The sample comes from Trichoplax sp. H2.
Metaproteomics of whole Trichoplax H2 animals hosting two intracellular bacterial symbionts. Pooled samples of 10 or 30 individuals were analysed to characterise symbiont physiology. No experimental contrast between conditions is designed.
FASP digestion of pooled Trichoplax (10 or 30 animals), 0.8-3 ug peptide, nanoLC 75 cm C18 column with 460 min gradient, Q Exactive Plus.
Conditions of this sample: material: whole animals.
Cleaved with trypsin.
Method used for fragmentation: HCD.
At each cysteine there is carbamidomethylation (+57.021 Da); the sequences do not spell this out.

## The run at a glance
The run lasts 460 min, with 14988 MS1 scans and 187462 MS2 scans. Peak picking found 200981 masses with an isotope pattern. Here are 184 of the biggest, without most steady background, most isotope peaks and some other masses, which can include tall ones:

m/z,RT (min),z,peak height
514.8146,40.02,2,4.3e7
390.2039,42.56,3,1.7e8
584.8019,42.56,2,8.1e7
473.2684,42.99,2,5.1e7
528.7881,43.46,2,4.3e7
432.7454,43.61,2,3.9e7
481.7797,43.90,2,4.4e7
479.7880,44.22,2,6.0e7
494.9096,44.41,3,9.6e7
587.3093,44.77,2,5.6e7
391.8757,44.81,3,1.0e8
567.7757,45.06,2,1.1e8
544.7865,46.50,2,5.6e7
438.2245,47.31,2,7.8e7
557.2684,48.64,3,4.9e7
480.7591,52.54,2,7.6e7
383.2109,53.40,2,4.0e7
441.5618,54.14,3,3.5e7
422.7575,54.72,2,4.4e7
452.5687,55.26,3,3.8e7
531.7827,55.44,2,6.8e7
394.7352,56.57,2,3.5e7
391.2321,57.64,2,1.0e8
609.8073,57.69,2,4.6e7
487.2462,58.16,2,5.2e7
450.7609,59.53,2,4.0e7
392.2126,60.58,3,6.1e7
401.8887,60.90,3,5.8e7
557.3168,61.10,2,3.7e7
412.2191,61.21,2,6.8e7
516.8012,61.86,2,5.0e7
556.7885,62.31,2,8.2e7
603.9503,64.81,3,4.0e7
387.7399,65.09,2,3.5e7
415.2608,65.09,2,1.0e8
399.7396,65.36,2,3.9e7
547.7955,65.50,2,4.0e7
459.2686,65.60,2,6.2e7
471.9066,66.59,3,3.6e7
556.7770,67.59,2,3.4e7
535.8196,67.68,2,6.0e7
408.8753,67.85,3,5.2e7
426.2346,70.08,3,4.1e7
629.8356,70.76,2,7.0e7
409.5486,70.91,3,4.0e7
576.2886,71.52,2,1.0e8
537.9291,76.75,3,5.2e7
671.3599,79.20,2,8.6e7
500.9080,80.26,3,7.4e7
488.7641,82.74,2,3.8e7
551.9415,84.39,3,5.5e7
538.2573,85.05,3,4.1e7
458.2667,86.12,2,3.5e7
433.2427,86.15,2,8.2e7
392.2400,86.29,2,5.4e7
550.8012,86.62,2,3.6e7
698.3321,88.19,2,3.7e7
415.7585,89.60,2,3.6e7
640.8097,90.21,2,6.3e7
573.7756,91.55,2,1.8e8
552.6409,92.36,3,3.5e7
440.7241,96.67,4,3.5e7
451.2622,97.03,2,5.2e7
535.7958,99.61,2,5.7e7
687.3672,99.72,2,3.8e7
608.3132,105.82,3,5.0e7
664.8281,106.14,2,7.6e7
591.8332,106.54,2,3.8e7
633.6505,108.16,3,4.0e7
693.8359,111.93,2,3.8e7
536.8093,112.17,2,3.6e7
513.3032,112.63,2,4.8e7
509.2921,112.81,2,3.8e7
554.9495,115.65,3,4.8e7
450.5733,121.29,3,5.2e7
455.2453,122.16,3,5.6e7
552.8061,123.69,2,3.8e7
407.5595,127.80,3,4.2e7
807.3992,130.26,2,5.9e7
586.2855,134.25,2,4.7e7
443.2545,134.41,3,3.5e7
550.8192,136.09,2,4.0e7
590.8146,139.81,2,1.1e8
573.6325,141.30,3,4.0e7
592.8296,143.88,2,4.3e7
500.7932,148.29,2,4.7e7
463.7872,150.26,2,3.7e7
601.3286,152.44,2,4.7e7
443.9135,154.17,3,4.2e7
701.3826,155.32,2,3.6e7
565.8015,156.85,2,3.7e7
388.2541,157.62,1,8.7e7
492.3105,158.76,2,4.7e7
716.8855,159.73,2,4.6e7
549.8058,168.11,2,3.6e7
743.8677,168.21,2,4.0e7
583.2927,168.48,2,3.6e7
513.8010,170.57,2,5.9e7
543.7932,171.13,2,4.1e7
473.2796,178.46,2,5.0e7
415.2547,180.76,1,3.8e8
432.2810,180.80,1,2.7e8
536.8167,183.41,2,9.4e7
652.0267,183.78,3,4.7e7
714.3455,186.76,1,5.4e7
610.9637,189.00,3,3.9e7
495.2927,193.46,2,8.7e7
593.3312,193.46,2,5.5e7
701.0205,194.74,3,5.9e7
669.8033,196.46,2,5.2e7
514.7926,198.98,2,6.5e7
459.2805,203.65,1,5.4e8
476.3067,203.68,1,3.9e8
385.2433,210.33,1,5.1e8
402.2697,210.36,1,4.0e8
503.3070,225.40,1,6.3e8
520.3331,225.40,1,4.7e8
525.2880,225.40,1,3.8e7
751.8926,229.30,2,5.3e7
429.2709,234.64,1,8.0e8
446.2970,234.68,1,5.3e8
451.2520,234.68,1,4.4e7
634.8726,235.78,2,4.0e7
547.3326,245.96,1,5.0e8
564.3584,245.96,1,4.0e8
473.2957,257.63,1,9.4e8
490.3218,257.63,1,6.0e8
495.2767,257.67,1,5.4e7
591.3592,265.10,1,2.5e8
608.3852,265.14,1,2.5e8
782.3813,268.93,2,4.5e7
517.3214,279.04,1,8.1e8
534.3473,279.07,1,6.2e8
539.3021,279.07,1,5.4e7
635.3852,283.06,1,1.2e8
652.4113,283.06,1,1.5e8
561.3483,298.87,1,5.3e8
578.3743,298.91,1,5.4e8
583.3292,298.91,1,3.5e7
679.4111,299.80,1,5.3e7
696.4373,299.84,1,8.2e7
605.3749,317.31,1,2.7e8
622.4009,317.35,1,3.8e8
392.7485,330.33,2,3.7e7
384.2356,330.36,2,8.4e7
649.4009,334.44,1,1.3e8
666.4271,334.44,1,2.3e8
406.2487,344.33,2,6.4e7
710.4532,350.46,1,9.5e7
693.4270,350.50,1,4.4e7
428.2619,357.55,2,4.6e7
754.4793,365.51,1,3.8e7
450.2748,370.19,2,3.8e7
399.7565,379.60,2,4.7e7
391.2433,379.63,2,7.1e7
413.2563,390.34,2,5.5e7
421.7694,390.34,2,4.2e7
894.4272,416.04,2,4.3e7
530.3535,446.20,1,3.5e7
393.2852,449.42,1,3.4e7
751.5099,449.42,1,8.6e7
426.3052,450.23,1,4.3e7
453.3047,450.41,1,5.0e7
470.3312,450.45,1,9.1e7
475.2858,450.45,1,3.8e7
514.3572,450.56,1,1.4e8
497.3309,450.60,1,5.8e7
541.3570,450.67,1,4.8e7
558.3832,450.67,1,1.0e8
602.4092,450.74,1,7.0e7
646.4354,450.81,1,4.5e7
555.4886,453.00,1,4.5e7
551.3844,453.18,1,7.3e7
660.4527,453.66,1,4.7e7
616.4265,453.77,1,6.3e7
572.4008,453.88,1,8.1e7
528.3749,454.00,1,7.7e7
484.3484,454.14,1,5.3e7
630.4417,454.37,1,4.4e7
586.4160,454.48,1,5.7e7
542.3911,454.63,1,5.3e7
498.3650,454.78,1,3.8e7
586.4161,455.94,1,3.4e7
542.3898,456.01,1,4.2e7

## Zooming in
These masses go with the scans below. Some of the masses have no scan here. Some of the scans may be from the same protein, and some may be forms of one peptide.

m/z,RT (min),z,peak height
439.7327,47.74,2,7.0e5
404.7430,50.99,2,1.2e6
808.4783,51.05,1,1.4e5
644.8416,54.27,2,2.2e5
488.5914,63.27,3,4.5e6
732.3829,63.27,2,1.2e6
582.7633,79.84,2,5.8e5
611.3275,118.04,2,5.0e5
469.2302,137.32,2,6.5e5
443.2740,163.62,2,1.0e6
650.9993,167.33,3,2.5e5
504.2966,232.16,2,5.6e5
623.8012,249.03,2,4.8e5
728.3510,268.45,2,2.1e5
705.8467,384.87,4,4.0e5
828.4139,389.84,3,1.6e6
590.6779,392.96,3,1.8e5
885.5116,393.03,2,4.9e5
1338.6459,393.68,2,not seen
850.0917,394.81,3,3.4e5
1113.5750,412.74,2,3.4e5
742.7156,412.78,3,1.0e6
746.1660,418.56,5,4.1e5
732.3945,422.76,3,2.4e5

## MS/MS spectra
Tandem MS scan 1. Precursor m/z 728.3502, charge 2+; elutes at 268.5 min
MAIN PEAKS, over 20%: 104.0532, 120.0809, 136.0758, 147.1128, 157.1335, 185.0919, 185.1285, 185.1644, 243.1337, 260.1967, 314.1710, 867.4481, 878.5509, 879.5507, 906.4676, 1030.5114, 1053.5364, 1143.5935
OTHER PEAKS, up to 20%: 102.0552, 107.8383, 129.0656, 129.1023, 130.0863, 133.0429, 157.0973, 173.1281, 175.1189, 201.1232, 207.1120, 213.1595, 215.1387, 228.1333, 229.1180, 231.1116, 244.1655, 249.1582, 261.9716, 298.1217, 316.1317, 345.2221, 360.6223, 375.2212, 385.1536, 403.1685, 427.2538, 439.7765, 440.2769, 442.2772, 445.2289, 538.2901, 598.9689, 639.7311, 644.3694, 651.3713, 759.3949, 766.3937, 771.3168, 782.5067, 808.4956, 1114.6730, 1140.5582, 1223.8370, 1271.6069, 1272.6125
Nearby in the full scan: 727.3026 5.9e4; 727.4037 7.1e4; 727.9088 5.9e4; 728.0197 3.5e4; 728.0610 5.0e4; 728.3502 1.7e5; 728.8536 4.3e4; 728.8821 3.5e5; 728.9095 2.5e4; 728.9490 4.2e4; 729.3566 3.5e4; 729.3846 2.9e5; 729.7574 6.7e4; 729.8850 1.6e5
Peptide matches:
1. SPMSFFDTTPLGR: firm
Source protein: Multidrug resistance-associated protein 1 (TRIADDRAFT_50946, B3S9B6, Trichoplax adhaerens)
Assigned peaks: 104.0532 [M immonium], 120.0809 [F immonium], 157.0973 [a2+], 175.1189 [y1+], 185.0919 [b2+], 298.1217 [b3-H2O+], 316.1317 [b3+], 345.2221 [y3+], 385.1536 [b4-H2O+], 403.1685 [b4+], 442.2772 [y4+], 445.2289 [y8-NH3++], 644.3694 [y6+], 759.3949 [y7+], 906.4676 [y8+], 1053.5364 [y9+], 1140.5582 [y10+], 1271.6069 [y11+]
Probably mixed in: ALELYTDIYDIK, 2+, precursor 728.88. Ions: 147.1128 [y1+], 185.1285 [b2+], 260.1967 [y2+], 314.1710 [b3+], 375.2212 [y3+], 427.2538 [b4+], 538.2901 [y4+], 651.3713 [y5+], 766.3937 [y6+], 867.4481 [y7+], 1030.5114 [y8+], 1143.5935 [y9+]

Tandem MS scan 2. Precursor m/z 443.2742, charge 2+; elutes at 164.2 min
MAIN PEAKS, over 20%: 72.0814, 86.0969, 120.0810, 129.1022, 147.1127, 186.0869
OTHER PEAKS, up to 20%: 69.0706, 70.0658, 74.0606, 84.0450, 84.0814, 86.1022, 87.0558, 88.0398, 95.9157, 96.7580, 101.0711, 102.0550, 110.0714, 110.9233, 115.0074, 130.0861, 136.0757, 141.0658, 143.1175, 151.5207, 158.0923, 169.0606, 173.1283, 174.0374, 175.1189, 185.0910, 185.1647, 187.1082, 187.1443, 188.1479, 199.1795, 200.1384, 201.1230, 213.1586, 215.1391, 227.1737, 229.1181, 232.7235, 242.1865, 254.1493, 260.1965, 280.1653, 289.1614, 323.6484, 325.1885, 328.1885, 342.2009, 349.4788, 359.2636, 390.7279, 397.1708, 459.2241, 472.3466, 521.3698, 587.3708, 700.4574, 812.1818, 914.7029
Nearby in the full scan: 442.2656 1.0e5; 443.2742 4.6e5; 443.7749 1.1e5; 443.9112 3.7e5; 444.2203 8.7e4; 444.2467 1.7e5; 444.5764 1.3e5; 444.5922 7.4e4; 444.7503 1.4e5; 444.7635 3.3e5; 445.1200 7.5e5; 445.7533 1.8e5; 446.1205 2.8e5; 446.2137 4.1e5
Peptide matches:
1. ANLDLVLK: firm
Source protein: a variant or close relative of Multidrug resistance-associated protein 1 (TRIADDRAFT_50946, B3S9B6, Trichoplax adhaerens)
Assigned peaks: 72.0814 [V immonium], 84.0814 [K-NH3 immonium], 86.0969 [L/I immonium], 87.0558 [N immonium], 88.0398 [D immonium], 129.1022 [y1-H2O+], 130.0861 [y1-NH3+], 147.1127 [y1+], 158.0923 [a2+], 169.0606 [b2-NH3+], 185.1647 [internal LV-CO], 186.0869 [b2+], 201.1230 [internal LD-CO], 213.1586 [internal LV], 229.1181 [internal LD], 242.1865 [y2-H2O+], 260.1965 [y2+], 342.2009 [internal LDL], 359.2636 [y3+], 397.1708 [b4-NH3+], 472.3466 [y4+], 587.3708 [y5+], 700.4574 [y6+]

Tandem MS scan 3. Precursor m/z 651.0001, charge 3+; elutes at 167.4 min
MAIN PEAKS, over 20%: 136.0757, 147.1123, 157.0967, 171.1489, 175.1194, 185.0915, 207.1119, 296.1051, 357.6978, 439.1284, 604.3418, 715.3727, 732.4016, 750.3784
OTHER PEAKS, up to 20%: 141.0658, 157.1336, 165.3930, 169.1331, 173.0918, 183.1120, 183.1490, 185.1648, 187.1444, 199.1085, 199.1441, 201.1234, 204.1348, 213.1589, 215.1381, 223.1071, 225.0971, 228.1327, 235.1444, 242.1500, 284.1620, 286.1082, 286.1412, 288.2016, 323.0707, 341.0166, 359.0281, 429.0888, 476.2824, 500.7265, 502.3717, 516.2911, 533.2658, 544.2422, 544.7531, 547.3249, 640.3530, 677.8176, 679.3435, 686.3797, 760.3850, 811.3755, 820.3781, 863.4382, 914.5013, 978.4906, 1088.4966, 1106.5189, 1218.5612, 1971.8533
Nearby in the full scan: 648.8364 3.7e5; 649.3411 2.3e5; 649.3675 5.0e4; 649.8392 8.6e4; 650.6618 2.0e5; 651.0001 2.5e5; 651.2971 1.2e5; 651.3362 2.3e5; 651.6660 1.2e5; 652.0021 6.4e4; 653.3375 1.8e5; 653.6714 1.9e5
Peptide matches:
1. SPVYSHFGETLQGASTIR with an M+1 precursor: good
Source protein: a variant or close relative of Multidrug resistance-associated protein 1 (TRIADDRAFT_50946, B3S9B6, Trichoplax adhaerens)
Assigned peaks: 136.0757 [Y immonium], 157.0967 [a2+], 175.1194 [y1+], 185.0915 [b2+], 187.1444 [internal TL-CO], 215.1381 [internal TL], 225.0971 [internal SH], 242.1500 [internal LQ], 284.1620 [b3+], 288.2016 [y2+], 357.6978 [y7-H2O++], 476.2824 [y4+], 544.2422 [b10-H2O++], 547.3249 [y5+], 604.3418 [y6+], 715.3727 [y7-NH3+], 732.4016 [y7+], 1218.5612 [b11+]

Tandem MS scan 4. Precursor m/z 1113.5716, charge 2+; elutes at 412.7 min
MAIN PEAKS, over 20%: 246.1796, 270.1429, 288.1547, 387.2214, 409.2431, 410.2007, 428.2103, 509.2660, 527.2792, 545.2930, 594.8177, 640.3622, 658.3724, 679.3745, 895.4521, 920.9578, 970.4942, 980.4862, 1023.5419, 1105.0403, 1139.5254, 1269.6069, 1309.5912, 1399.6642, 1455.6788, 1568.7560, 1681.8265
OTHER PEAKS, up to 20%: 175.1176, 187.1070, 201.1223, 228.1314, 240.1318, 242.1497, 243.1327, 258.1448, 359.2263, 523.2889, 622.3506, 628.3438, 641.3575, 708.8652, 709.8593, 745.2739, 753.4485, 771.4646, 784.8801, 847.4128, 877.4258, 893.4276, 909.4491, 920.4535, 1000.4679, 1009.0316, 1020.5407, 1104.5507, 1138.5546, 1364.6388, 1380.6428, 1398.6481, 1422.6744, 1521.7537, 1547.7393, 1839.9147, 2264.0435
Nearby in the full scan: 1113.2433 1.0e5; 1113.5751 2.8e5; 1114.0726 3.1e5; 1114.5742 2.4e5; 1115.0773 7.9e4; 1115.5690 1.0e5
Peptide matches:
1. SSLVSAILGEMDKSEGNVYVK: firm
Source protein: Multidrug resistance-associated protein 1 (TRIADDRAFT_50946, B3S9B6, Trichoplax adhaerens)
Assigned peaks: 187.1070 [internal VS], 201.1223 [internal SL], 240.1318 [internal VSA-H2O], 246.1796 [y2+], 258.1448 [internal VSA], 270.1429 [b3-H2O+], 288.1547 [b3+], 359.2263 [a4+], 387.2214 [b4+], 409.2431 [y3+], 527.2792 [b6-H2O+], 545.2930 [b6+], 622.3506 [y5+], 640.3622 [b7-H2O+], 658.3724 [b7+], 679.3745 [y6+], 709.8593 [b14++], 753.4485 [b8-H2O+], 771.4646 [b8+], 784.8801 [y14++], 877.4258 [y8-H2O+], 895.4521 [y8+], 909.4491 [b18++], 920.4535 [y17++], 920.9578 [y17++ iso1], 1023.5419 [y9+], 1104.5507 [prec-H2O++], 1105.0403 [prec-NH3++], 1138.5546 [y10+], 1269.6069 [y11+], 1380.6428 [y12-H2O+], 1398.6481 [y12+], 1455.6788 [y13+], 1547.7393 [b15+], 1568.7560 [y14+], 1681.8265 [y15+], 1839.9147 [y17+]

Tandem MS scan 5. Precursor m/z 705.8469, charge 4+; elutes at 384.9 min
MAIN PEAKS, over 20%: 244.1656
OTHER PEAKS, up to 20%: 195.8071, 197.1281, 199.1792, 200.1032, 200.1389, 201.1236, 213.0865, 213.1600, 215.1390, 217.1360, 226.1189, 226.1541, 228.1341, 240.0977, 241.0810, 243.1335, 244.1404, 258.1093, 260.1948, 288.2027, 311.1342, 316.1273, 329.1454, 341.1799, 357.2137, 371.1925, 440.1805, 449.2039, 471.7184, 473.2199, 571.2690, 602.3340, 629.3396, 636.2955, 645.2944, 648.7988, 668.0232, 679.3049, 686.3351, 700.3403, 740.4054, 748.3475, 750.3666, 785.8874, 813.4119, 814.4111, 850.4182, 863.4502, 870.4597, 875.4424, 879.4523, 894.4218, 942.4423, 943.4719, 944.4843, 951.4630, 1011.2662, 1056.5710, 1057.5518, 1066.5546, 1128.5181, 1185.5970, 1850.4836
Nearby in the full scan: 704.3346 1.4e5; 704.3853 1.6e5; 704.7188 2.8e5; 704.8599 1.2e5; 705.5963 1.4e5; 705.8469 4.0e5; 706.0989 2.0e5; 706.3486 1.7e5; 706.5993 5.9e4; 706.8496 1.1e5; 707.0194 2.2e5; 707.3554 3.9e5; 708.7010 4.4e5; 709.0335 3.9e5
Peptide matches:
1. VKEYTEIEQEAQWEIEETKPDPK with an M+1 precursor: good
Source protein: Multidrug resistance-associated protein 1 (TRIADDRAFT_50946, B3S9B6, Trichoplax adhaerens)
Assigned peaks: 226.1541 [y2-H2O+], 244.1656 [y2+], 311.1342 [internal QEA-H2O], 329.1454 [internal QEA], 341.1799 [y3-H2O+], 357.2137 [b3+], 371.1925 [internal IEQ], 686.3351 [y11++], 750.3666 [b6+], 785.8874 [y13++], 850.4182 [y14++], 863.4502 [b7+], 943.4719 [y8+], 1185.5970 [y10+]

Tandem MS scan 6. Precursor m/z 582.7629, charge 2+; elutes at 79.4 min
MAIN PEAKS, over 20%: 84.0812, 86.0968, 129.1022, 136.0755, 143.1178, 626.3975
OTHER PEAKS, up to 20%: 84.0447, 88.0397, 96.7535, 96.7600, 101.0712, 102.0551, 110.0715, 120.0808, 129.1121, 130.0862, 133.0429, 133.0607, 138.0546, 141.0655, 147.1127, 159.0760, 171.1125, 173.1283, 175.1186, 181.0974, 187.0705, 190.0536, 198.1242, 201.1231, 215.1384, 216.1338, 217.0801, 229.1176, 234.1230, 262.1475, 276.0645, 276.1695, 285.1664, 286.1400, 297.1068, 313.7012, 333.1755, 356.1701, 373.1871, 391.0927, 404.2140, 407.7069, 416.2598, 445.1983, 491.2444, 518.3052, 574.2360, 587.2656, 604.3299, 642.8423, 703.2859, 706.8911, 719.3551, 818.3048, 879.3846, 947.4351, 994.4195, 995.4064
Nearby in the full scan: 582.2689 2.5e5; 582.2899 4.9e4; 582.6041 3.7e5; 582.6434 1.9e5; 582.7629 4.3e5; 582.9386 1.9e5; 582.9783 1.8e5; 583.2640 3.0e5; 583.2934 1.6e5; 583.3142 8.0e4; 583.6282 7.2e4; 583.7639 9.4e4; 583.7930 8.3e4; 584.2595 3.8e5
Peptide matches:
1. GIDCDISAGEK: firm
Source protein: Multidrug resistance-associated protein 1 (TRIADDRAFT_50946, B3S9B6, Trichoplax adhaerens)
Assigned peaks: 84.0447 [E-H2O immonium], 84.0812 [K-NH3 immonium], 86.0968 [L/I immonium], 88.0397 [D immonium], 102.0551 [E immonium], 129.1022 [y1-H2O+], 130.0862 [y1-NH3+], 133.0429 [C(cam) immonium], 143.1178 [a2+], 147.1127 [y1+], 171.1125 [b2+], 286.1400 [b3+], 333.1755 [y3+], 391.0927 [internal DCD], 404.2140 [y4+], 491.2444 [y5+], 604.3299 [y6+], 719.3551 [y7+], 879.3846 [y8+], 994.4195 [y9+]

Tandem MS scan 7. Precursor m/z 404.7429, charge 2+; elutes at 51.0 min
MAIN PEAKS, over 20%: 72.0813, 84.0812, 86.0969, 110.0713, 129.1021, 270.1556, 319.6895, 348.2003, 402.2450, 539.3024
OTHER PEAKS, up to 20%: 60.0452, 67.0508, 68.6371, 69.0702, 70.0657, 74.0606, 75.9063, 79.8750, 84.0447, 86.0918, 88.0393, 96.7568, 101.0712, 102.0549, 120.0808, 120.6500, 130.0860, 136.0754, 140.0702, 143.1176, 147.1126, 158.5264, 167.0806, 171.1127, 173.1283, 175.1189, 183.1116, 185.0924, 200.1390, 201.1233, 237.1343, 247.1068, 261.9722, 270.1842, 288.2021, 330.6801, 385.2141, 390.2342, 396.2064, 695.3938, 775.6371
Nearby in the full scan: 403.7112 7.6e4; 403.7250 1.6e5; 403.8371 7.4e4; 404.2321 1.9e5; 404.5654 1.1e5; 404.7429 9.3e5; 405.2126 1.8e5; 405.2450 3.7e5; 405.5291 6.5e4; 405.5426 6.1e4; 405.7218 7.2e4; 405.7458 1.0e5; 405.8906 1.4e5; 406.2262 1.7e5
Peptide matches:
1. LGVHNLR: firm
Source protein: Multidrug resistance-associated protein 1 (TRIADDRAFT_50946, B3S9B6, Trichoplax adhaerens)
Assigned peaks: 72.0813 [V immonium], 86.0969 [L/I immonium], 110.0713 [H immonium], 143.1176 [a2+], 171.1127 [b2+], 175.1189 [y1+], 237.1343 [internal VH], 270.1556 [y4++], 270.1842 [b3+], 288.2021 [y2+], 319.6895 [y5++], 348.2003 [y6++], 385.2141 [y3-NH3+], 402.2450 [y3+], 539.3024 [y4+], 695.3938 [y6+]

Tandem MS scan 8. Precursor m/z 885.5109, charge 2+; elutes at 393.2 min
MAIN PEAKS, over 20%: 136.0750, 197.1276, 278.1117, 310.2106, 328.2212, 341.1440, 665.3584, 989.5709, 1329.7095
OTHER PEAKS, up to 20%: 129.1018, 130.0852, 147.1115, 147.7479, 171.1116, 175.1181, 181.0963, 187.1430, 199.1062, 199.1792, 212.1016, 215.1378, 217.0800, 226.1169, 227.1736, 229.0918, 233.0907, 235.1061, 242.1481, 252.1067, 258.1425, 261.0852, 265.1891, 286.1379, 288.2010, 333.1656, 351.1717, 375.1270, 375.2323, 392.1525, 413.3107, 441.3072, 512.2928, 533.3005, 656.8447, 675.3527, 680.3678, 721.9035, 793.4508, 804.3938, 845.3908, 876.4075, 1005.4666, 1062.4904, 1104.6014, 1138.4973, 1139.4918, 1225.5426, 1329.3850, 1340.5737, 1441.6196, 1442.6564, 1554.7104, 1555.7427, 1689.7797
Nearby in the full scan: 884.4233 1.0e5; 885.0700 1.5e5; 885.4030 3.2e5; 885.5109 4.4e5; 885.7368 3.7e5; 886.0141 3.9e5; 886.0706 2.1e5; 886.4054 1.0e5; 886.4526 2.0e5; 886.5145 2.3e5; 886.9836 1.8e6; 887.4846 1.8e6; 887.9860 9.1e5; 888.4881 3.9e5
Peptide matches:
1. ITIIPQDPVLFSGTLR: firm
Source protein: Multidrug resistance-associated protein 1 (TRIADDRAFT_50946, B3S9B6, Trichoplax adhaerens)
Assigned peaks: 175.1181 [y1+], 187.1430 [a2+], 197.1276 [b2-H2O+], 199.1792 [internal II-CO], 215.1378 [b2+], 226.1169 [internal PQ], 227.1736 [internal II], 235.1061 [internal FS], 288.2010 [y2+], 310.2106 [b3-H2O+], 328.2212 [b3+], 341.1440 [internal PQD], 413.3107 [a4+], 441.3072 [b4+], 533.3005 [y5+], 656.8447 [y12-NH3++], 665.3584 [y12++], 680.3678 [y6+], 721.9035 [y13++], 793.4508 [y7+], 989.5709 [y9+], 1104.6014 [y10+], 1329.7095 [y12+]
Probably mixed in: YNNPTAGFSFITDYGSNEYHSIR, 3+, precursor 885.07. Ions: 278.1117 [b2+], 375.2323 [y3+], 392.1525 [b3+], 512.2928 [y4+], 675.3527 [y5+], 804.3938 [y6+], 1005.4666 [y8+], 1062.4904 [y9+], 1340.5737 [y11+], 1441.6196 [y12+], 1554.7104 [y13+]

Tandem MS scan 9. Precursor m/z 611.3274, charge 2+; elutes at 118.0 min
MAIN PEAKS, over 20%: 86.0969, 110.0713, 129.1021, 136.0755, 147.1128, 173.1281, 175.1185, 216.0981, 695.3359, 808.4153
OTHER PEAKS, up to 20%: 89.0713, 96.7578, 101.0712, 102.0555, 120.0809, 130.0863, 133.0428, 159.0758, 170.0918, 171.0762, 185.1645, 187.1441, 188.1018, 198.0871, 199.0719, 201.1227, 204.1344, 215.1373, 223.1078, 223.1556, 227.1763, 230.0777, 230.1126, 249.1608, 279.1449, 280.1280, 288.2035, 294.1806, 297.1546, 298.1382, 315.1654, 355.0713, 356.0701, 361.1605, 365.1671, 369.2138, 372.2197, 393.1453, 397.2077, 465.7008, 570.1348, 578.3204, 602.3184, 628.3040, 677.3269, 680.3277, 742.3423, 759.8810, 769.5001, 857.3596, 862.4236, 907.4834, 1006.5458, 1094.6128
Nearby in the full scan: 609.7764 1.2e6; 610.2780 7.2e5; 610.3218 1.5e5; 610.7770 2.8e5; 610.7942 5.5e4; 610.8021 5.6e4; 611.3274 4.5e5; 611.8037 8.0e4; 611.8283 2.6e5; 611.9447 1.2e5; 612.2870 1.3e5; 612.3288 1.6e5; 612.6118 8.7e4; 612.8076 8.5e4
Peptide matches:
1. QSVVIENGTFK: firm
Source protein: Multidrug resistance-associated protein 1 (TRIADDRAFT_50946, B3S9B6, Trichoplax adhaerens)
Assigned peaks: 86.0969 [L/I immonium], 101.0712 [a1+], 102.0555 [E immonium], 120.0809 [F immonium], 129.1021 [y1-H2O+], 130.0863 [y1-NH3+], 147.1128 [y1+], 159.0758 [internal GT], 188.1018 [a2+], 198.0871 [b2-H2O+], 199.0719 [b2-NH3+], 216.0981 [b2+], 294.1806 [y2+], 297.1546 [b3-H2O+], 298.1382 [b3-NH3+], 315.1654 [b3+], 397.2077 [b4-NH3+], 602.3184 [prec-H2O++], 677.3269 [y6-H2O+], 695.3359 [y6+], 808.4153 [y7+], 907.4834 [y8+], 1006.5458 [y9+]

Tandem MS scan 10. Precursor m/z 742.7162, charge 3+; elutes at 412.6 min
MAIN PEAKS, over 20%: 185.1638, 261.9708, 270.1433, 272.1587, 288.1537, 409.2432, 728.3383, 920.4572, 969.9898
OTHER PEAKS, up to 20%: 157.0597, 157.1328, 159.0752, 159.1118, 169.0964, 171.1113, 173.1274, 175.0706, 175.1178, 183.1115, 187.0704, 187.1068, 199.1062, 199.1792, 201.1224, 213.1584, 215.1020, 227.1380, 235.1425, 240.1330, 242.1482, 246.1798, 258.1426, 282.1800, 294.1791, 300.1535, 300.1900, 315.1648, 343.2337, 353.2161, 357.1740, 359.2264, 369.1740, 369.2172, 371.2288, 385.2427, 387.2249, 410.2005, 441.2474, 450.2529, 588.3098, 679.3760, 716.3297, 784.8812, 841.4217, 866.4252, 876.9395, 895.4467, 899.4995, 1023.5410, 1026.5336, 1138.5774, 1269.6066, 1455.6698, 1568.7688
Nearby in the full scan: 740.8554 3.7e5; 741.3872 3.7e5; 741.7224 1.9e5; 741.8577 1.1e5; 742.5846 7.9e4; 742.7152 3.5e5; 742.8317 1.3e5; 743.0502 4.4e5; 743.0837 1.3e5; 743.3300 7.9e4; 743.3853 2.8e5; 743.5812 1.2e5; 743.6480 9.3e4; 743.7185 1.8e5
Same neutral mass as scan 4, in a different charge state and at about the same time. Recurring here: scan 4's y6+, y8+, y9+, y10+, y11+, y13+, y14++ and y17++.
Peptide matches:
1. SSLVSAILGEMDKSEGNVYVK: firm
Source protein: Multidrug resistance-associated protein 1 (TRIADDRAFT_50946, B3S9B6, Trichoplax adhaerens)
Assigned peaks: 157.0597 [b2-H2O+], 159.0752 [internal SA], 159.1118 [internal VS-CO], 169.0964 [internal VS-H2O], 171.1113 [internal LG], 173.1274 [internal SL-CO], 175.0706 [b2+], 183.1115 [internal SL-H2O], 185.1638 [internal LV-CO], 187.0704 [internal GE], 187.1068 [internal VS], 201.1224 [internal SL], 213.1584 [internal LV], 240.1330 [internal VSA-H2O], 246.1798 [y2+], 258.1426 [internal VSA], 270.1433 [b3-H2O+], 272.1587 [internal SAI], 282.1800 [internal SLV-H2O], 288.1537 [b3+], 300.1535 [internal LGE], 300.1900 [internal SLV], 359.2264 [a4+], 371.2288 [internal LVSA], 385.2427 [internal SAIL], 387.2249 [b4+], 409.2432 [y3+], 679.3760 [y6+], 728.3383 [y13++], 784.8812 [y14++], 841.4217 [y15++], 876.9395 [y16++], 895.4467 [y8+], 920.4572 [y17++], 969.9898 [y18++], 1023.5410 [y9+], 1026.5336 [y19++], 1138.5774 [y10+], 1269.6066 [y11+], 1455.6698 [y13+]

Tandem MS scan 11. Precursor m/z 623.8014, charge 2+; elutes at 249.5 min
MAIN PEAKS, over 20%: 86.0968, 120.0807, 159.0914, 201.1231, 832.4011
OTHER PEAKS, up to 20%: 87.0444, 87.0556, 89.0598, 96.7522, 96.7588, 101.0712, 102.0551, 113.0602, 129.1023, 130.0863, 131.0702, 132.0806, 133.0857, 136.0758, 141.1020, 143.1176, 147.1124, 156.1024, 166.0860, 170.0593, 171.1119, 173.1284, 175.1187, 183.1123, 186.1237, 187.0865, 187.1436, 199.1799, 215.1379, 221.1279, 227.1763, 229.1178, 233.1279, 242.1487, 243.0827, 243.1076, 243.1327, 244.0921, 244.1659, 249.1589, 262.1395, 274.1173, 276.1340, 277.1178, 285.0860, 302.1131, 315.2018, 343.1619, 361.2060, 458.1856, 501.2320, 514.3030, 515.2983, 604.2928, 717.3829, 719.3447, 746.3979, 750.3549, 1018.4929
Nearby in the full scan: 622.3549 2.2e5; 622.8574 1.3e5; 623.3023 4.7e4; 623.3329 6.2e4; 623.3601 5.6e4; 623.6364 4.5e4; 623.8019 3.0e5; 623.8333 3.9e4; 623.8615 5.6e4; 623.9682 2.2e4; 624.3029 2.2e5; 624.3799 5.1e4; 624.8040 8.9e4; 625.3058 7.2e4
Peptide matches:
1. DLWDLNEVDK: firm
Source protein: Multidrug resistance-associated protein 1 (TRIADDRAFT_50946, B3S9B6, Trichoplax adhaerens)
Assigned peaks: 86.0968 [L/I immonium], 87.0556 [N immonium], 102.0551 [E immonium], 129.1023 [y1-H2O+], 130.0863 [y1-NH3+], 147.1124 [y1+], 159.0914 [W immonium], 201.1231 [a2+], 229.1178 [b2+], 244.0921 [internal NE], 262.1395 [y2+], 274.1173 [internal WD-CO], 302.1131 [internal WD], 343.1619 [internal DLN], 361.2060 [y3+], 458.1856 [internal NEVD], 501.2320 [y8-NH3++], 604.2928 [y5+], 717.3829 [y6+], 832.4011 [y7+], 1018.4929 [y8+]

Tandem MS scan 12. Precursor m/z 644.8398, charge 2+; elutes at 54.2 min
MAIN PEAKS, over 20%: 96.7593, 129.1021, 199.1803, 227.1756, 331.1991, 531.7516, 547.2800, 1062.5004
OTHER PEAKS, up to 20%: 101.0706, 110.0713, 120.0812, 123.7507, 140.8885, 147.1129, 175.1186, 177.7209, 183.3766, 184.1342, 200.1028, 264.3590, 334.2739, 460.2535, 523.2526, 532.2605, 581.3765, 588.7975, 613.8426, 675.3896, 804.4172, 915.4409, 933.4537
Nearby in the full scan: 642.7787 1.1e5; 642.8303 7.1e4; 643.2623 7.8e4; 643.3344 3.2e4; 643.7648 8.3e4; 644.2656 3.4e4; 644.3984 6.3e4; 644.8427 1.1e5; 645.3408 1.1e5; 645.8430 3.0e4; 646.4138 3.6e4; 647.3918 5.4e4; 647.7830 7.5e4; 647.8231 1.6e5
Peptide matches:
1. LIEEEKSEVGR: firm
Source protein: a variant or close relative of Multidrug resistance-associated protein 1 (TRIADDRAFT_50946, B3S9B6, Trichoplax adhaerens)
Assigned peaks: 175.1186 [y1+], 199.1803 [a2+], 227.1756 [b2+], 460.2535 [y4+], 523.2526 [y9-NH3++], 531.7516 [y9++], 547.2800 [y5+], 675.3896 [y6+], 804.4172 [y7+], 915.4409 [y8-H2O+], 933.4537 [y8+], 1062.5004 [y9+]

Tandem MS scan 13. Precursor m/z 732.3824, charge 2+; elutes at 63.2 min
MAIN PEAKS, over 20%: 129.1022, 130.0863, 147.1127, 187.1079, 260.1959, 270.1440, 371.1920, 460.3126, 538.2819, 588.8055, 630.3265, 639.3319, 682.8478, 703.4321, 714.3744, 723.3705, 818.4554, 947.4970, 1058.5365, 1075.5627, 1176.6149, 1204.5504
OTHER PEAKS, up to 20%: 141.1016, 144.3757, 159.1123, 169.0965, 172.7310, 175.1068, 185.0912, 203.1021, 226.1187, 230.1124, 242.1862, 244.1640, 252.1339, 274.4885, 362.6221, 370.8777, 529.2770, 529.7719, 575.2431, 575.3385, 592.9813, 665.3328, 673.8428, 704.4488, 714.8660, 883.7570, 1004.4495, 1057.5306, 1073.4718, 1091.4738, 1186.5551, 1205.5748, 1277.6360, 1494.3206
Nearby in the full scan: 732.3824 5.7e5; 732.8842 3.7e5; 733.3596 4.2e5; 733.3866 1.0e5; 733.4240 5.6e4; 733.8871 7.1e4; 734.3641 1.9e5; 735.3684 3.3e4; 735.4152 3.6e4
Peptide matches:
1. VSTTQEDKDSILK: firm
Source protein: Multidrug resistance-associated protein 1 (TRIADDRAFT_50946, B3S9B6, Trichoplax adhaerens)
Assigned peaks: 129.1022 [y1-H2O+], 130.0863 [y1-NH3+], 147.1127 [y1+], 159.1123 [a2+], 169.0965 [b2-H2O+], 175.1068 [internal TT-CO], 185.0912 [internal TT-H2O], 187.1079 [b2+], 203.1021 [internal TT], 230.1124 [internal TQ], 242.1862 [y2-H2O+], 260.1959 [y2+], 270.1440 [b3-H2O+], 371.1920 [b4-H2O+], 460.3126 [y4+], 529.2770 [y9-H2O++], 529.7719 [y9-NH3++], 538.2819 [y9++], 575.3385 [y5+], 588.8055 [y10++], 630.3265 [y11-H2O++], 639.3319 [y11++], 673.8428 [y12-H2O++], 682.8478 [y12++], 703.4321 [y6+], 723.3705 [prec-H2O++], 818.4554 [y7+], 947.4970 [y8+], 1004.4495 [b9+], 1058.5365 [y9-NH3+], 1073.4718 [b10-H2O+], 1075.5627 [y9+], 1091.4738 [b10+], 1176.6149 [y10+], 1186.5551 [b11-H2O+], 1204.5504 [b11+], 1277.6360 [y11+]

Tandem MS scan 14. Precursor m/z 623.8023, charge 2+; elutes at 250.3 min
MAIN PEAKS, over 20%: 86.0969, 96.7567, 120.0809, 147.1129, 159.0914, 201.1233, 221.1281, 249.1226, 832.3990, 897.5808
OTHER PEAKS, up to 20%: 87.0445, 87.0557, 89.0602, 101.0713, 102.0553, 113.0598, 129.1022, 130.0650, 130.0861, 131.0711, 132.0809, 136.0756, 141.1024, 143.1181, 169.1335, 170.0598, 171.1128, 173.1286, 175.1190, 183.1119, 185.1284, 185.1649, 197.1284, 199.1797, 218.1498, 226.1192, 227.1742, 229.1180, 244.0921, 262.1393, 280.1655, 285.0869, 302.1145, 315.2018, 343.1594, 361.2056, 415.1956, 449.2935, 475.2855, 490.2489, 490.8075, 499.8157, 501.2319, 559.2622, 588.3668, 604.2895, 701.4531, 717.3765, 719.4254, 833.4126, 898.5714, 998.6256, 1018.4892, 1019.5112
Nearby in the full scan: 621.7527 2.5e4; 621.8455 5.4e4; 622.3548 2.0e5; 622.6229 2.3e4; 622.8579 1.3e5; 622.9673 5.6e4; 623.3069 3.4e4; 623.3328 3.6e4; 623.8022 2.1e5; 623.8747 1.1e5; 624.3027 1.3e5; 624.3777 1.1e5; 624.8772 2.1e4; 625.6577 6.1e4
Same precursor as scan 11. The peaks in common include scan 11's b2+, y1+, y2+, y3+, y5+, y6+, y7+ and y8+.
Peptide matches:
1. DLWDLNEVDK: firm
Source protein: Multidrug resistance-associated protein 1 (TRIADDRAFT_50946, B3S9B6, Trichoplax adhaerens)
Assigned peaks: 86.0969 [L/I immonium], 87.0557 [N immonium], 102.0553 [E immonium], 129.1022 [y1-H2O+], 130.0861 [y1-NH3+], 147.1129 [y1+], 159.0914 [W immonium], 201.1233 [a2+], 229.1180 [b2+], 244.0921 [internal NE], 262.1393 [y2+], 302.1145 [internal WD], 343.1594 [internal DLN], 361.2056 [y3+], 415.1956 [b3+], 490.2489 [y4+], 501.2319 [y8-NH3++], 604.2895 [y5+], 717.3765 [y6+], 832.3990 [y7+], 1018.4892 [y8+]
Probably mixed in: TFTPVLLGSALK, 2+, precursor 623.87. Ions: 249.1226 [b2+], 475.2855 [y5+], 588.3668 [y6+], 701.4531 [y7+], 998.6256 [y10+]

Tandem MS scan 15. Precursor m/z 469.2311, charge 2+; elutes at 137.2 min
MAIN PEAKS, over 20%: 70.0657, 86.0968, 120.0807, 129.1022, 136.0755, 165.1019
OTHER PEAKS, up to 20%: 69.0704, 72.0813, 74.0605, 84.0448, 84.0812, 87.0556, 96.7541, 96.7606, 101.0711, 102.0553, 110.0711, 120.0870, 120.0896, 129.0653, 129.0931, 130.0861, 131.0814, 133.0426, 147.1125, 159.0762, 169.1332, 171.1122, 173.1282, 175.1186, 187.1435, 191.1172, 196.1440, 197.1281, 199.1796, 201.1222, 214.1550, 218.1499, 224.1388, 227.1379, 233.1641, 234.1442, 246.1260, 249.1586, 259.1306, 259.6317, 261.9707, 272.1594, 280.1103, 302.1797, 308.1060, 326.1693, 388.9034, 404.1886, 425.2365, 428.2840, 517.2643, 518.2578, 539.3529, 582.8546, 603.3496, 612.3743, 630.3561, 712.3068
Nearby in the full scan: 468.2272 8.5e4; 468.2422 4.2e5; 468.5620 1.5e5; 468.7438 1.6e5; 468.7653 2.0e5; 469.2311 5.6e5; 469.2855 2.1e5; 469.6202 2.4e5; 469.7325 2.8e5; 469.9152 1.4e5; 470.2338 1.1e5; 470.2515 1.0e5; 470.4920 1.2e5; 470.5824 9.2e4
Peptide matches:
1. FCLLNDR: good
Source protein: Multidrug resistance-associated protein 1 (TRIADDRAFT_50946, B3S9B6, Trichoplax adhaerens)
Assigned peaks: 86.0968 [L/I immonium], 87.0556 [N immonium], 120.0807 [F immonium], 133.0426 [C(cam) immonium], 175.1186 [y1+], 280.1103 [a2+], 308.1060 [b2+], 404.1886 [y3+], 630.3561 [y5+]

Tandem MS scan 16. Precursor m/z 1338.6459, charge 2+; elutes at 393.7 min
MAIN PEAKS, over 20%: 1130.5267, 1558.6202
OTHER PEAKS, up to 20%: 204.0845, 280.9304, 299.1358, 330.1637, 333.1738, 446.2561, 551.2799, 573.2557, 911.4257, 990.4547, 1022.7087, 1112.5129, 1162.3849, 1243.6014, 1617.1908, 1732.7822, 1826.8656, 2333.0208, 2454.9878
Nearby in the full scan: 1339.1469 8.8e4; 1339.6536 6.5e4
Peptide matches:
1. SIEVCALTADLEMLPGGDQTEIGEK: tentative
Source protein: Multidrug resistance-associated protein 1 (TRIADDRAFT_50946, B3S9B6, Trichoplax adhaerens), if the peptide is right
Assigned peaks: 330.1637 [b3+], 333.1738 [y3+], 446.2561 [y4+], 1112.5129 [y11-H2O+], 1130.5267 [y11+], 1243.6014 [y12+]

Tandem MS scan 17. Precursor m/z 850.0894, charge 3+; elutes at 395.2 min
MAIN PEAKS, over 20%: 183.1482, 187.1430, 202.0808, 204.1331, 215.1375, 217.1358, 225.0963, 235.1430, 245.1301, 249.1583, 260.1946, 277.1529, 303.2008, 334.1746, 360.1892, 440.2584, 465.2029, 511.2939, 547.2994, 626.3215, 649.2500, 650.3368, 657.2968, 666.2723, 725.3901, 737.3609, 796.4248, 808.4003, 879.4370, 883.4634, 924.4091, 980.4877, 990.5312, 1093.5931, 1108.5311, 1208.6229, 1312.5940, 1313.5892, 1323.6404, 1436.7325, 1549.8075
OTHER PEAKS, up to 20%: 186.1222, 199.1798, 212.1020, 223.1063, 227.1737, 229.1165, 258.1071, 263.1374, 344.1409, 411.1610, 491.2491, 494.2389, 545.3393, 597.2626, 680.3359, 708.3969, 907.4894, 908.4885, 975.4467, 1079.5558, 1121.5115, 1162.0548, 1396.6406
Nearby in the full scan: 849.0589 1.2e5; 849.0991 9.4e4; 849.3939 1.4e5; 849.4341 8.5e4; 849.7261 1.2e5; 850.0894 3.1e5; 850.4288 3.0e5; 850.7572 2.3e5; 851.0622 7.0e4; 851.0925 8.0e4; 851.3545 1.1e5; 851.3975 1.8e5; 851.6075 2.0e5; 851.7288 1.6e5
Peptide matches:
1. AVYSNSDVYILDDPLSAVDAHVGK: firm
Source protein: Multidrug resistance-associated protein 1 (TRIADDRAFT_50946, B3S9B6, Trichoplax adhaerens)
Assigned peaks: 186.1222 [y2-H2O+], 204.1331 [y2+], 303.2008 [y3+], 334.1746 [b3+], 344.1409 [internal LDD], 440.2584 [y4+], 491.2491 [internal DVYI], 511.2939 [y5+], 547.2994 [y11++], 626.3215 [y6+], 725.3901 [y7+], 796.4248 [y8+], 883.4634 [y9+], 1093.5931 [y11+], 1208.6229 [y12+], 1323.6404 [y13+], 1436.7325 [y14+], 1549.8075 [y15+]

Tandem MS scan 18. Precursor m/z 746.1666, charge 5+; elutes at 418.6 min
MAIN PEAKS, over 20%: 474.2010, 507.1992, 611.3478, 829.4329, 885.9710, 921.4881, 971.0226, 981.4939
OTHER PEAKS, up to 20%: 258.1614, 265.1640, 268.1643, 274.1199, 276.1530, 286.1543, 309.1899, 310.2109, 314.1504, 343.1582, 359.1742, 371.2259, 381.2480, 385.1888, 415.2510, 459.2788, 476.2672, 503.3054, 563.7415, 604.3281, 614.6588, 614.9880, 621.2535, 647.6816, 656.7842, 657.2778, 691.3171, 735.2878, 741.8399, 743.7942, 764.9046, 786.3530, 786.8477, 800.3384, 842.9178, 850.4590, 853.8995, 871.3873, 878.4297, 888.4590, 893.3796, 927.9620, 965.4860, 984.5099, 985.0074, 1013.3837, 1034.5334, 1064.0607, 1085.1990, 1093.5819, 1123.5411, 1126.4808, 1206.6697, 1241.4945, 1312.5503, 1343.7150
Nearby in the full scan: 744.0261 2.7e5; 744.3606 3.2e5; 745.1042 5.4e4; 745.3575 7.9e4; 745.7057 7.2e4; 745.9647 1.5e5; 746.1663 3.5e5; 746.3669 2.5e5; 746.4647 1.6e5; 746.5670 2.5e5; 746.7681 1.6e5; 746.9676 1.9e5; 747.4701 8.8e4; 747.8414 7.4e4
Peptide matches:
1. MNLDPFEGHSDQDLWVALENAHLKDFVQSLEK with an M+1 precursor: firm
Source protein: Multidrug resistance-associated protein 1 (TRIADDRAFT_50946, B3S9B6, Trichoplax adhaerens)
Assigned peaks: 258.1614 [internal WV-CO], 276.1530 [y2+], 286.1543 [internal WV], 343.1582 [internal NLD], 359.1742 [b3+], 371.2259 [y3-H2O+], 474.2010 [b4+], 476.2672 [y4+], 604.3281 [y5+], 614.6588 [y16+++], 614.9880 [y16+++ iso1], 647.6816 [y17+++], 735.2878 [b13-NH3++], 743.7942 [b13++], 764.9046 [y13++], 800.3384 [b14++], 829.4329 [y14++], 850.4590 [y7+], 885.9710 [y15++], 893.3796 [b15++], 921.4881 [y16++], 965.4860 [y8+], 971.0226 [y17++], 1064.0607 [y18++], 1093.5819 [y9+], 1206.6697 [y10+], 1343.7150 [y11+]

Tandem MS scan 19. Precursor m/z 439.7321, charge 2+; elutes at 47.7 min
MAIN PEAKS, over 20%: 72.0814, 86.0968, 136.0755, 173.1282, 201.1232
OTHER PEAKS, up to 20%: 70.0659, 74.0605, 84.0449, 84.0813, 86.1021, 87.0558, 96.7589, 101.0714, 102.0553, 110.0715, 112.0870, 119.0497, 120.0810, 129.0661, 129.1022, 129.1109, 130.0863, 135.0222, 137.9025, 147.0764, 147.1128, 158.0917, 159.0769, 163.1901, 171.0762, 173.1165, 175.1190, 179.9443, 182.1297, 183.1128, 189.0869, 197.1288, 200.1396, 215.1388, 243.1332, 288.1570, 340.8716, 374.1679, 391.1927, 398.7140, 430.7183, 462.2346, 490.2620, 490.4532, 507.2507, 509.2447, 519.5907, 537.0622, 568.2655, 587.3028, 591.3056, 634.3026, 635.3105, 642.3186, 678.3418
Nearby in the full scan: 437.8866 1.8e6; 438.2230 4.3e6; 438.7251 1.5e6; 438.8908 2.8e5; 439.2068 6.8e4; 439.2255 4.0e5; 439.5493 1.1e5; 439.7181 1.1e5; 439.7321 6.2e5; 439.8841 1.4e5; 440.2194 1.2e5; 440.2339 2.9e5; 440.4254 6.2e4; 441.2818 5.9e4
Peptide matches:
1. SLSTVSER: firm
Source protein: Multidrug resistance-associated protein 1 (TRIADDRAFT_50946, B3S9B6, Trichoplax adhaerens)
Assigned peaks: 72.0814 [V immonium], 74.0605 [T immonium], 84.0449 [E-H2O immonium], 86.0968 [L/I immonium], 102.0553 [E immonium], 112.0870 [R-NH3 immonium], 158.0917 [y1-NH3+], 171.0762 [internal ST-H2O], 173.1282 [a2+], 175.1190 [y1+], 183.1128 [b2-H2O+], 189.0869 [internal ST], 201.1232 [b2+], 288.1570 [b3+], 374.1679 [y3-NH3+], 391.1927 [y3+], 490.2620 [y4+], 591.3056 [y5+], 678.3418 [y6+]

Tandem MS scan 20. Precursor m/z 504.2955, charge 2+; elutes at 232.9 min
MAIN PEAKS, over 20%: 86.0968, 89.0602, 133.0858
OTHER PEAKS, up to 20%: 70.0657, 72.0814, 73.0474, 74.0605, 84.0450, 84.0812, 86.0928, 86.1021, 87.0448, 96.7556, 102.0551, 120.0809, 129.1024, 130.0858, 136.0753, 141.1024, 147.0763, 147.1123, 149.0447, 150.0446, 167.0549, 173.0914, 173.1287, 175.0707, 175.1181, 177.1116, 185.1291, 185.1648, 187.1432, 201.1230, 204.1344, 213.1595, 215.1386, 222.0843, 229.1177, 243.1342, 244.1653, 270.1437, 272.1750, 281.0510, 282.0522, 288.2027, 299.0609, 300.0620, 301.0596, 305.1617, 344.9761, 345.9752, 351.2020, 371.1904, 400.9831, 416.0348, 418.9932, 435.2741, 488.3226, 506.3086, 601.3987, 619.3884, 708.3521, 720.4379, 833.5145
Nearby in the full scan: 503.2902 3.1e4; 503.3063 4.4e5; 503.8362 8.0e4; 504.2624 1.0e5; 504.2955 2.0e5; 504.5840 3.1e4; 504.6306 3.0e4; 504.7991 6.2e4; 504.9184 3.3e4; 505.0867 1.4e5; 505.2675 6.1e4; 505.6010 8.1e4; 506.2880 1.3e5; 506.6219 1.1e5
Peptide matches:
1. SSLTLALFR: firm
Source protein: Multidrug resistance-associated protein 1 (TRIADDRAFT_50946, B3S9B6, Trichoplax adhaerens)
Assigned peaks: 74.0605 [T immonium], 86.0968 [L/I immonium], 120.0809 [F immonium], 147.0763 [a2+], 175.0707 [b2+], 175.1181 [y1+], 270.1437 [b3-H2O+], 305.1617 [y2-NH3+], 371.1904 [b4-H2O+], 435.2741 [y3+], 506.3086 [y4+], 619.3884 [y5+], 720.4379 [y6+], 833.5145 [y7+]

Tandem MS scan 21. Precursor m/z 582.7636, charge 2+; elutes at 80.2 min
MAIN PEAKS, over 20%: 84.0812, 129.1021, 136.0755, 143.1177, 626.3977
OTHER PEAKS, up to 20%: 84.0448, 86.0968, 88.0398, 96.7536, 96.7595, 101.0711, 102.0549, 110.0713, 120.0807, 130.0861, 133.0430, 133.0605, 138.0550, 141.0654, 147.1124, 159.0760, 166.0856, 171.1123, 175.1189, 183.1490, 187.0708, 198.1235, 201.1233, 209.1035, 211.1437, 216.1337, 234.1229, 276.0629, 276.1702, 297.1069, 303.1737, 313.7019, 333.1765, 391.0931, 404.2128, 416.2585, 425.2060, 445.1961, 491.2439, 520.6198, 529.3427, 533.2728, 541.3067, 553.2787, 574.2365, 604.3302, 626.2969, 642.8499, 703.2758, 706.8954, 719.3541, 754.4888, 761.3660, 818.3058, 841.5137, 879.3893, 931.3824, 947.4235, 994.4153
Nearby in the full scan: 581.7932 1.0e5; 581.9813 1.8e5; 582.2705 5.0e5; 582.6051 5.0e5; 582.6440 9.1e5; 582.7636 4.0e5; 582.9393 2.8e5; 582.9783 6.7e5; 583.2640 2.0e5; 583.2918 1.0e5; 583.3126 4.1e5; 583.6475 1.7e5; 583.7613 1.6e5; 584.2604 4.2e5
Same precursor as scan 6. The peaks in common include scan 6's y1+, y3+, y4+, y5+, y6+, y7+, y8+ and y9+.
Peptide matches:
1. GIDCDISAGEK: firm
Source protein: Multidrug resistance-associated protein 1 (TRIADDRAFT_50946, B3S9B6, Trichoplax adhaerens)
Assigned peaks: 84.0448 [E-H2O immonium], 84.0812 [K-NH3 immonium], 86.0968 [L/I immonium], 88.0398 [D immonium], 102.0549 [E immonium], 129.1021 [y1-H2O+], 130.0861 [y1-NH3+], 133.0430 [C(cam) immonium], 143.1177 [a2+], 147.1124 [y1+], 171.1123 [b2+], 333.1765 [y3+], 391.0931 [internal DCD], 404.2128 [y4+], 491.2439 [y5+], 604.3302 [y6+], 719.3541 [y7+], 879.3893 [y8+], 994.4153 [y9+]
Probably mixed in: ADFKADQESKPILQR, 3+, precursor 582.64. Ions: 175.1189 [y1+], 187.0708 [b2+], 416.2585 [y3+], 529.3427 [y4+], 533.2728 [b5+], 626.3977 [y5+], 754.4888 [y6+]

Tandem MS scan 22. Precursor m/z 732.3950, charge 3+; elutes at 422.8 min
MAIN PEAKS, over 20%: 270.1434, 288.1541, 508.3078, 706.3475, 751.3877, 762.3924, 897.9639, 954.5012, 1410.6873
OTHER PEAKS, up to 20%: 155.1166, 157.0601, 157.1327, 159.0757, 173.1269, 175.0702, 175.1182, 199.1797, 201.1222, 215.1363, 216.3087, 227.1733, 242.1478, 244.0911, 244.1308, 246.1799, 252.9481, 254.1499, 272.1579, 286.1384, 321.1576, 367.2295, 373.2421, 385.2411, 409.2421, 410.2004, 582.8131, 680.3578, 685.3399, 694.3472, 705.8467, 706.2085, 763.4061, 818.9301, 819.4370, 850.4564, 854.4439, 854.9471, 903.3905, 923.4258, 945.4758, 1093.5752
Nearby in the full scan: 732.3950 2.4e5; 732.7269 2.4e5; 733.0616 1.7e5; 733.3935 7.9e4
Peptide matches:
1. SSLLSAILGEMDKVAGDVYVK: firm
Source protein: a variant or close relative of Multidrug resistance-associated protein 1 (TRIADDRAFT_50946, B3S9B6, Trichoplax adhaerens)
Assigned peaks: 157.0601 [b2-H2O+], 159.0757 [internal SA], 173.1269 [internal SL-CO], 175.0702 [b2+], 199.1797 [internal LL-CO], 201.1222 [internal SL], 227.1733 [internal LL], 244.0911 [internal AGD], 246.1799 [y2+], 254.1499 [internal LSA-H2O], 270.1434 [b3-H2O+], 272.1579 [internal LSA], 288.1541 [b3+], 385.2411 [internal LLSA], 409.2421 [y3+], 508.3078 [y4+], 680.3578 [y6+], 705.8467 [y13++], 706.3475 [y13++ iso1], 751.3877 [y7+], 762.3924 [y14++], 818.9301 [y15++], 850.4564 [y8+], 854.4439 [y16++], 897.9639 [y17++], 954.5012 [y18++], 1093.5752 [y10+], 1410.6873 [y13+]

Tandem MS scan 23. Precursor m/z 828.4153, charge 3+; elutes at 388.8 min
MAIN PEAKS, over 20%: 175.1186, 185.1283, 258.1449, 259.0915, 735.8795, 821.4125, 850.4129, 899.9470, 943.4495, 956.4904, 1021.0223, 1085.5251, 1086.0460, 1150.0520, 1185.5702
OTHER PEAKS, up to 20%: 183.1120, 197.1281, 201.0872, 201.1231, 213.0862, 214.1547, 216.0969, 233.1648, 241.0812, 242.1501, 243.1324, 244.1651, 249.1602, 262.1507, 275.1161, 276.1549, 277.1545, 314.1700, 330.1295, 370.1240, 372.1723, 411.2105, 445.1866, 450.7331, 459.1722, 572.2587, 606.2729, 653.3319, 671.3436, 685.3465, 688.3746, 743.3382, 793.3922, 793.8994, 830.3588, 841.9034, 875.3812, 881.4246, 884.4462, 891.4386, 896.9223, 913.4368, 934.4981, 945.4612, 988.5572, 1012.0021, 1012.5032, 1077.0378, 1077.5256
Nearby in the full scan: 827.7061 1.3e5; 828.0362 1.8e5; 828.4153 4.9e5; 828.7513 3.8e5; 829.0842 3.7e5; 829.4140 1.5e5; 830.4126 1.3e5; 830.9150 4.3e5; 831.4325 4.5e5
Peptide matches:
1. IAEEELVNDELSQLPDEIRDR: firm
Source protein: Multidrug resistance-associated protein 1 (TRIADDRAFT_50946, B3S9B6, Trichoplax adhaerens)
Assigned peaks: 175.1186 [y1+], 183.1120 [internal LS-H2O], 185.1283 [b2+], 201.0872 [internal AE], 201.1231 [internal LS], 213.0862 [internal PD], 214.1547 [internal QL-CO], 216.0969 [internal SQ], 241.0812 [internal EE-H2O], 242.1501 [internal QL], 243.1324 [internal EL], 259.0915 [internal EE], 314.1700 [b3+], 330.1295 [internal AEE], 450.7331 [y7++], 459.1722 [internal AEEE], 572.2587 [b5+], 671.3436 [y5-NH3+], 688.3746 [y5+], 735.8795 [y12++], 793.3922 [y13++], 793.8994 [y13++ iso1], 841.9034 [y14-NH3++], 850.4129 [y14++], 881.4246 [b8-NH3+], 891.4386 [y15-NH3++], 899.9470 [y15++], 956.4904 [y16++], 1012.0021 [y17-H2O++], 1012.5032 [y17-NH3++], 1085.5251 [y18++], 1150.0520 [y19++], 1185.5702 [y20++]

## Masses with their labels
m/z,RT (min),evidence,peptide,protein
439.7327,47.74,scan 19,SLSTVSER,Multidrug resistance-associated protein 1 (B3S9B6)
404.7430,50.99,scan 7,LGVHNLR,Multidrug resistance-associated protein 1 (B3S9B6)
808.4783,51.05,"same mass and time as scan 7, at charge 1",LGVHNLR,Multidrug resistance-associated protein 1 (B3S9B6)
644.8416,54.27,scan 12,LIEEEKSEVGR,a variant or close relative of Multidrug resistance-associated protein 1 (B3S9B6)
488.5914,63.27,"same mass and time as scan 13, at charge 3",VSTTQEDKDSILK,Multidrug resistance-associated protein 1 (B3S9B6)
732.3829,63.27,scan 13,VSTTQEDKDSILK,Multidrug resistance-associated protein 1 (B3S9B6)
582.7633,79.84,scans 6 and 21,GIDCDISAGEK,Multidrug resistance-associated protein 1 (B3S9B6)
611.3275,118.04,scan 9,QSVVIENGTFK,Multidrug resistance-associated protein 1 (B3S9B6)
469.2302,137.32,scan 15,FCLLNDR,Multidrug resistance-associated protein 1 (B3S9B6)
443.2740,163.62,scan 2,ANLDLVLK,a variant or close relative of Multidrug resistance-associated protein 1 (B3S9B6)
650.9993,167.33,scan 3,SPVYSHFGETLQGASTIR with an M+1 precursor,a variant or close relative of Multidrug resistance-associated protein 1 (B3S9B6)
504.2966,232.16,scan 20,SSLTLALFR,Multidrug resistance-associated protein 1 (B3S9B6)
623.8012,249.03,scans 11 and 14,DLWDLNEVDK,Multidrug resistance-associated protein 1 (B3S9B6)
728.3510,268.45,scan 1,SPMSFFDTTPLGR,Multidrug resistance-associated protein 1 (B3S9B6)
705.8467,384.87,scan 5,VKEYTEIEQEAQWEIEETKPDPK with an M+1 precursor,Multidrug resistance-associated protein 1 (B3S9B6)
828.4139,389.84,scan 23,IAEEELVNDELSQLPDEIRDR,Multidrug resistance-associated protein 1 (B3S9B6)
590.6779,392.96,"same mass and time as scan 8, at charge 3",ITIIPQDPVLFSGTLR,Multidrug resistance-associated protein 1 (B3S9B6)
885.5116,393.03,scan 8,ITIIPQDPVLFSGTLR,Multidrug resistance-associated protein 1 (B3S9B6)
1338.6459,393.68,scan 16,SIEVCALTADLEMLPGGDQTEIGEK (uncertain),"Multidrug resistance-associated protein 1 (B3S9B6), if the peptide is right"
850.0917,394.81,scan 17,AVYSNSDVYILDDPLSAVDAHVGK,Multidrug resistance-associated protein 1 (B3S9B6)
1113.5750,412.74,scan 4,SSLVSAILGEMDKSEGNVYVK,Multidrug resistance-associated protein 1 (B3S9B6)
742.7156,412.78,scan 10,SSLVSAILGEMDKSEGNVYVK,Multidrug resistance-associated protein 1 (B3S9B6)
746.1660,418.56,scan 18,MNLDPFEGHSDQDLWVALENAHLKDFVQSLEK with an M+1 precursor,Multidrug resistance-associated protein 1 (B3S9B6)
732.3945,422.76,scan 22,SSLLSAILGEMDKVAGDVYVK,a variant or close relative of Multidrug resistance-associated protein 1 (B3S9B6)

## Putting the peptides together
- Scans 1, 2, 3, 4, 5, 6, 7, 8, 9, 10, 11, 12, 13, 14, 15, 17, 18, 19, 20, 21, 22 and 23: 19 peptides of Multidrug resistance-associated protein 1 (TRIADDRAFT_50946, B3S9B6, Trichoplax adhaerens) or of its close relatives. Scan 16 may belong here too.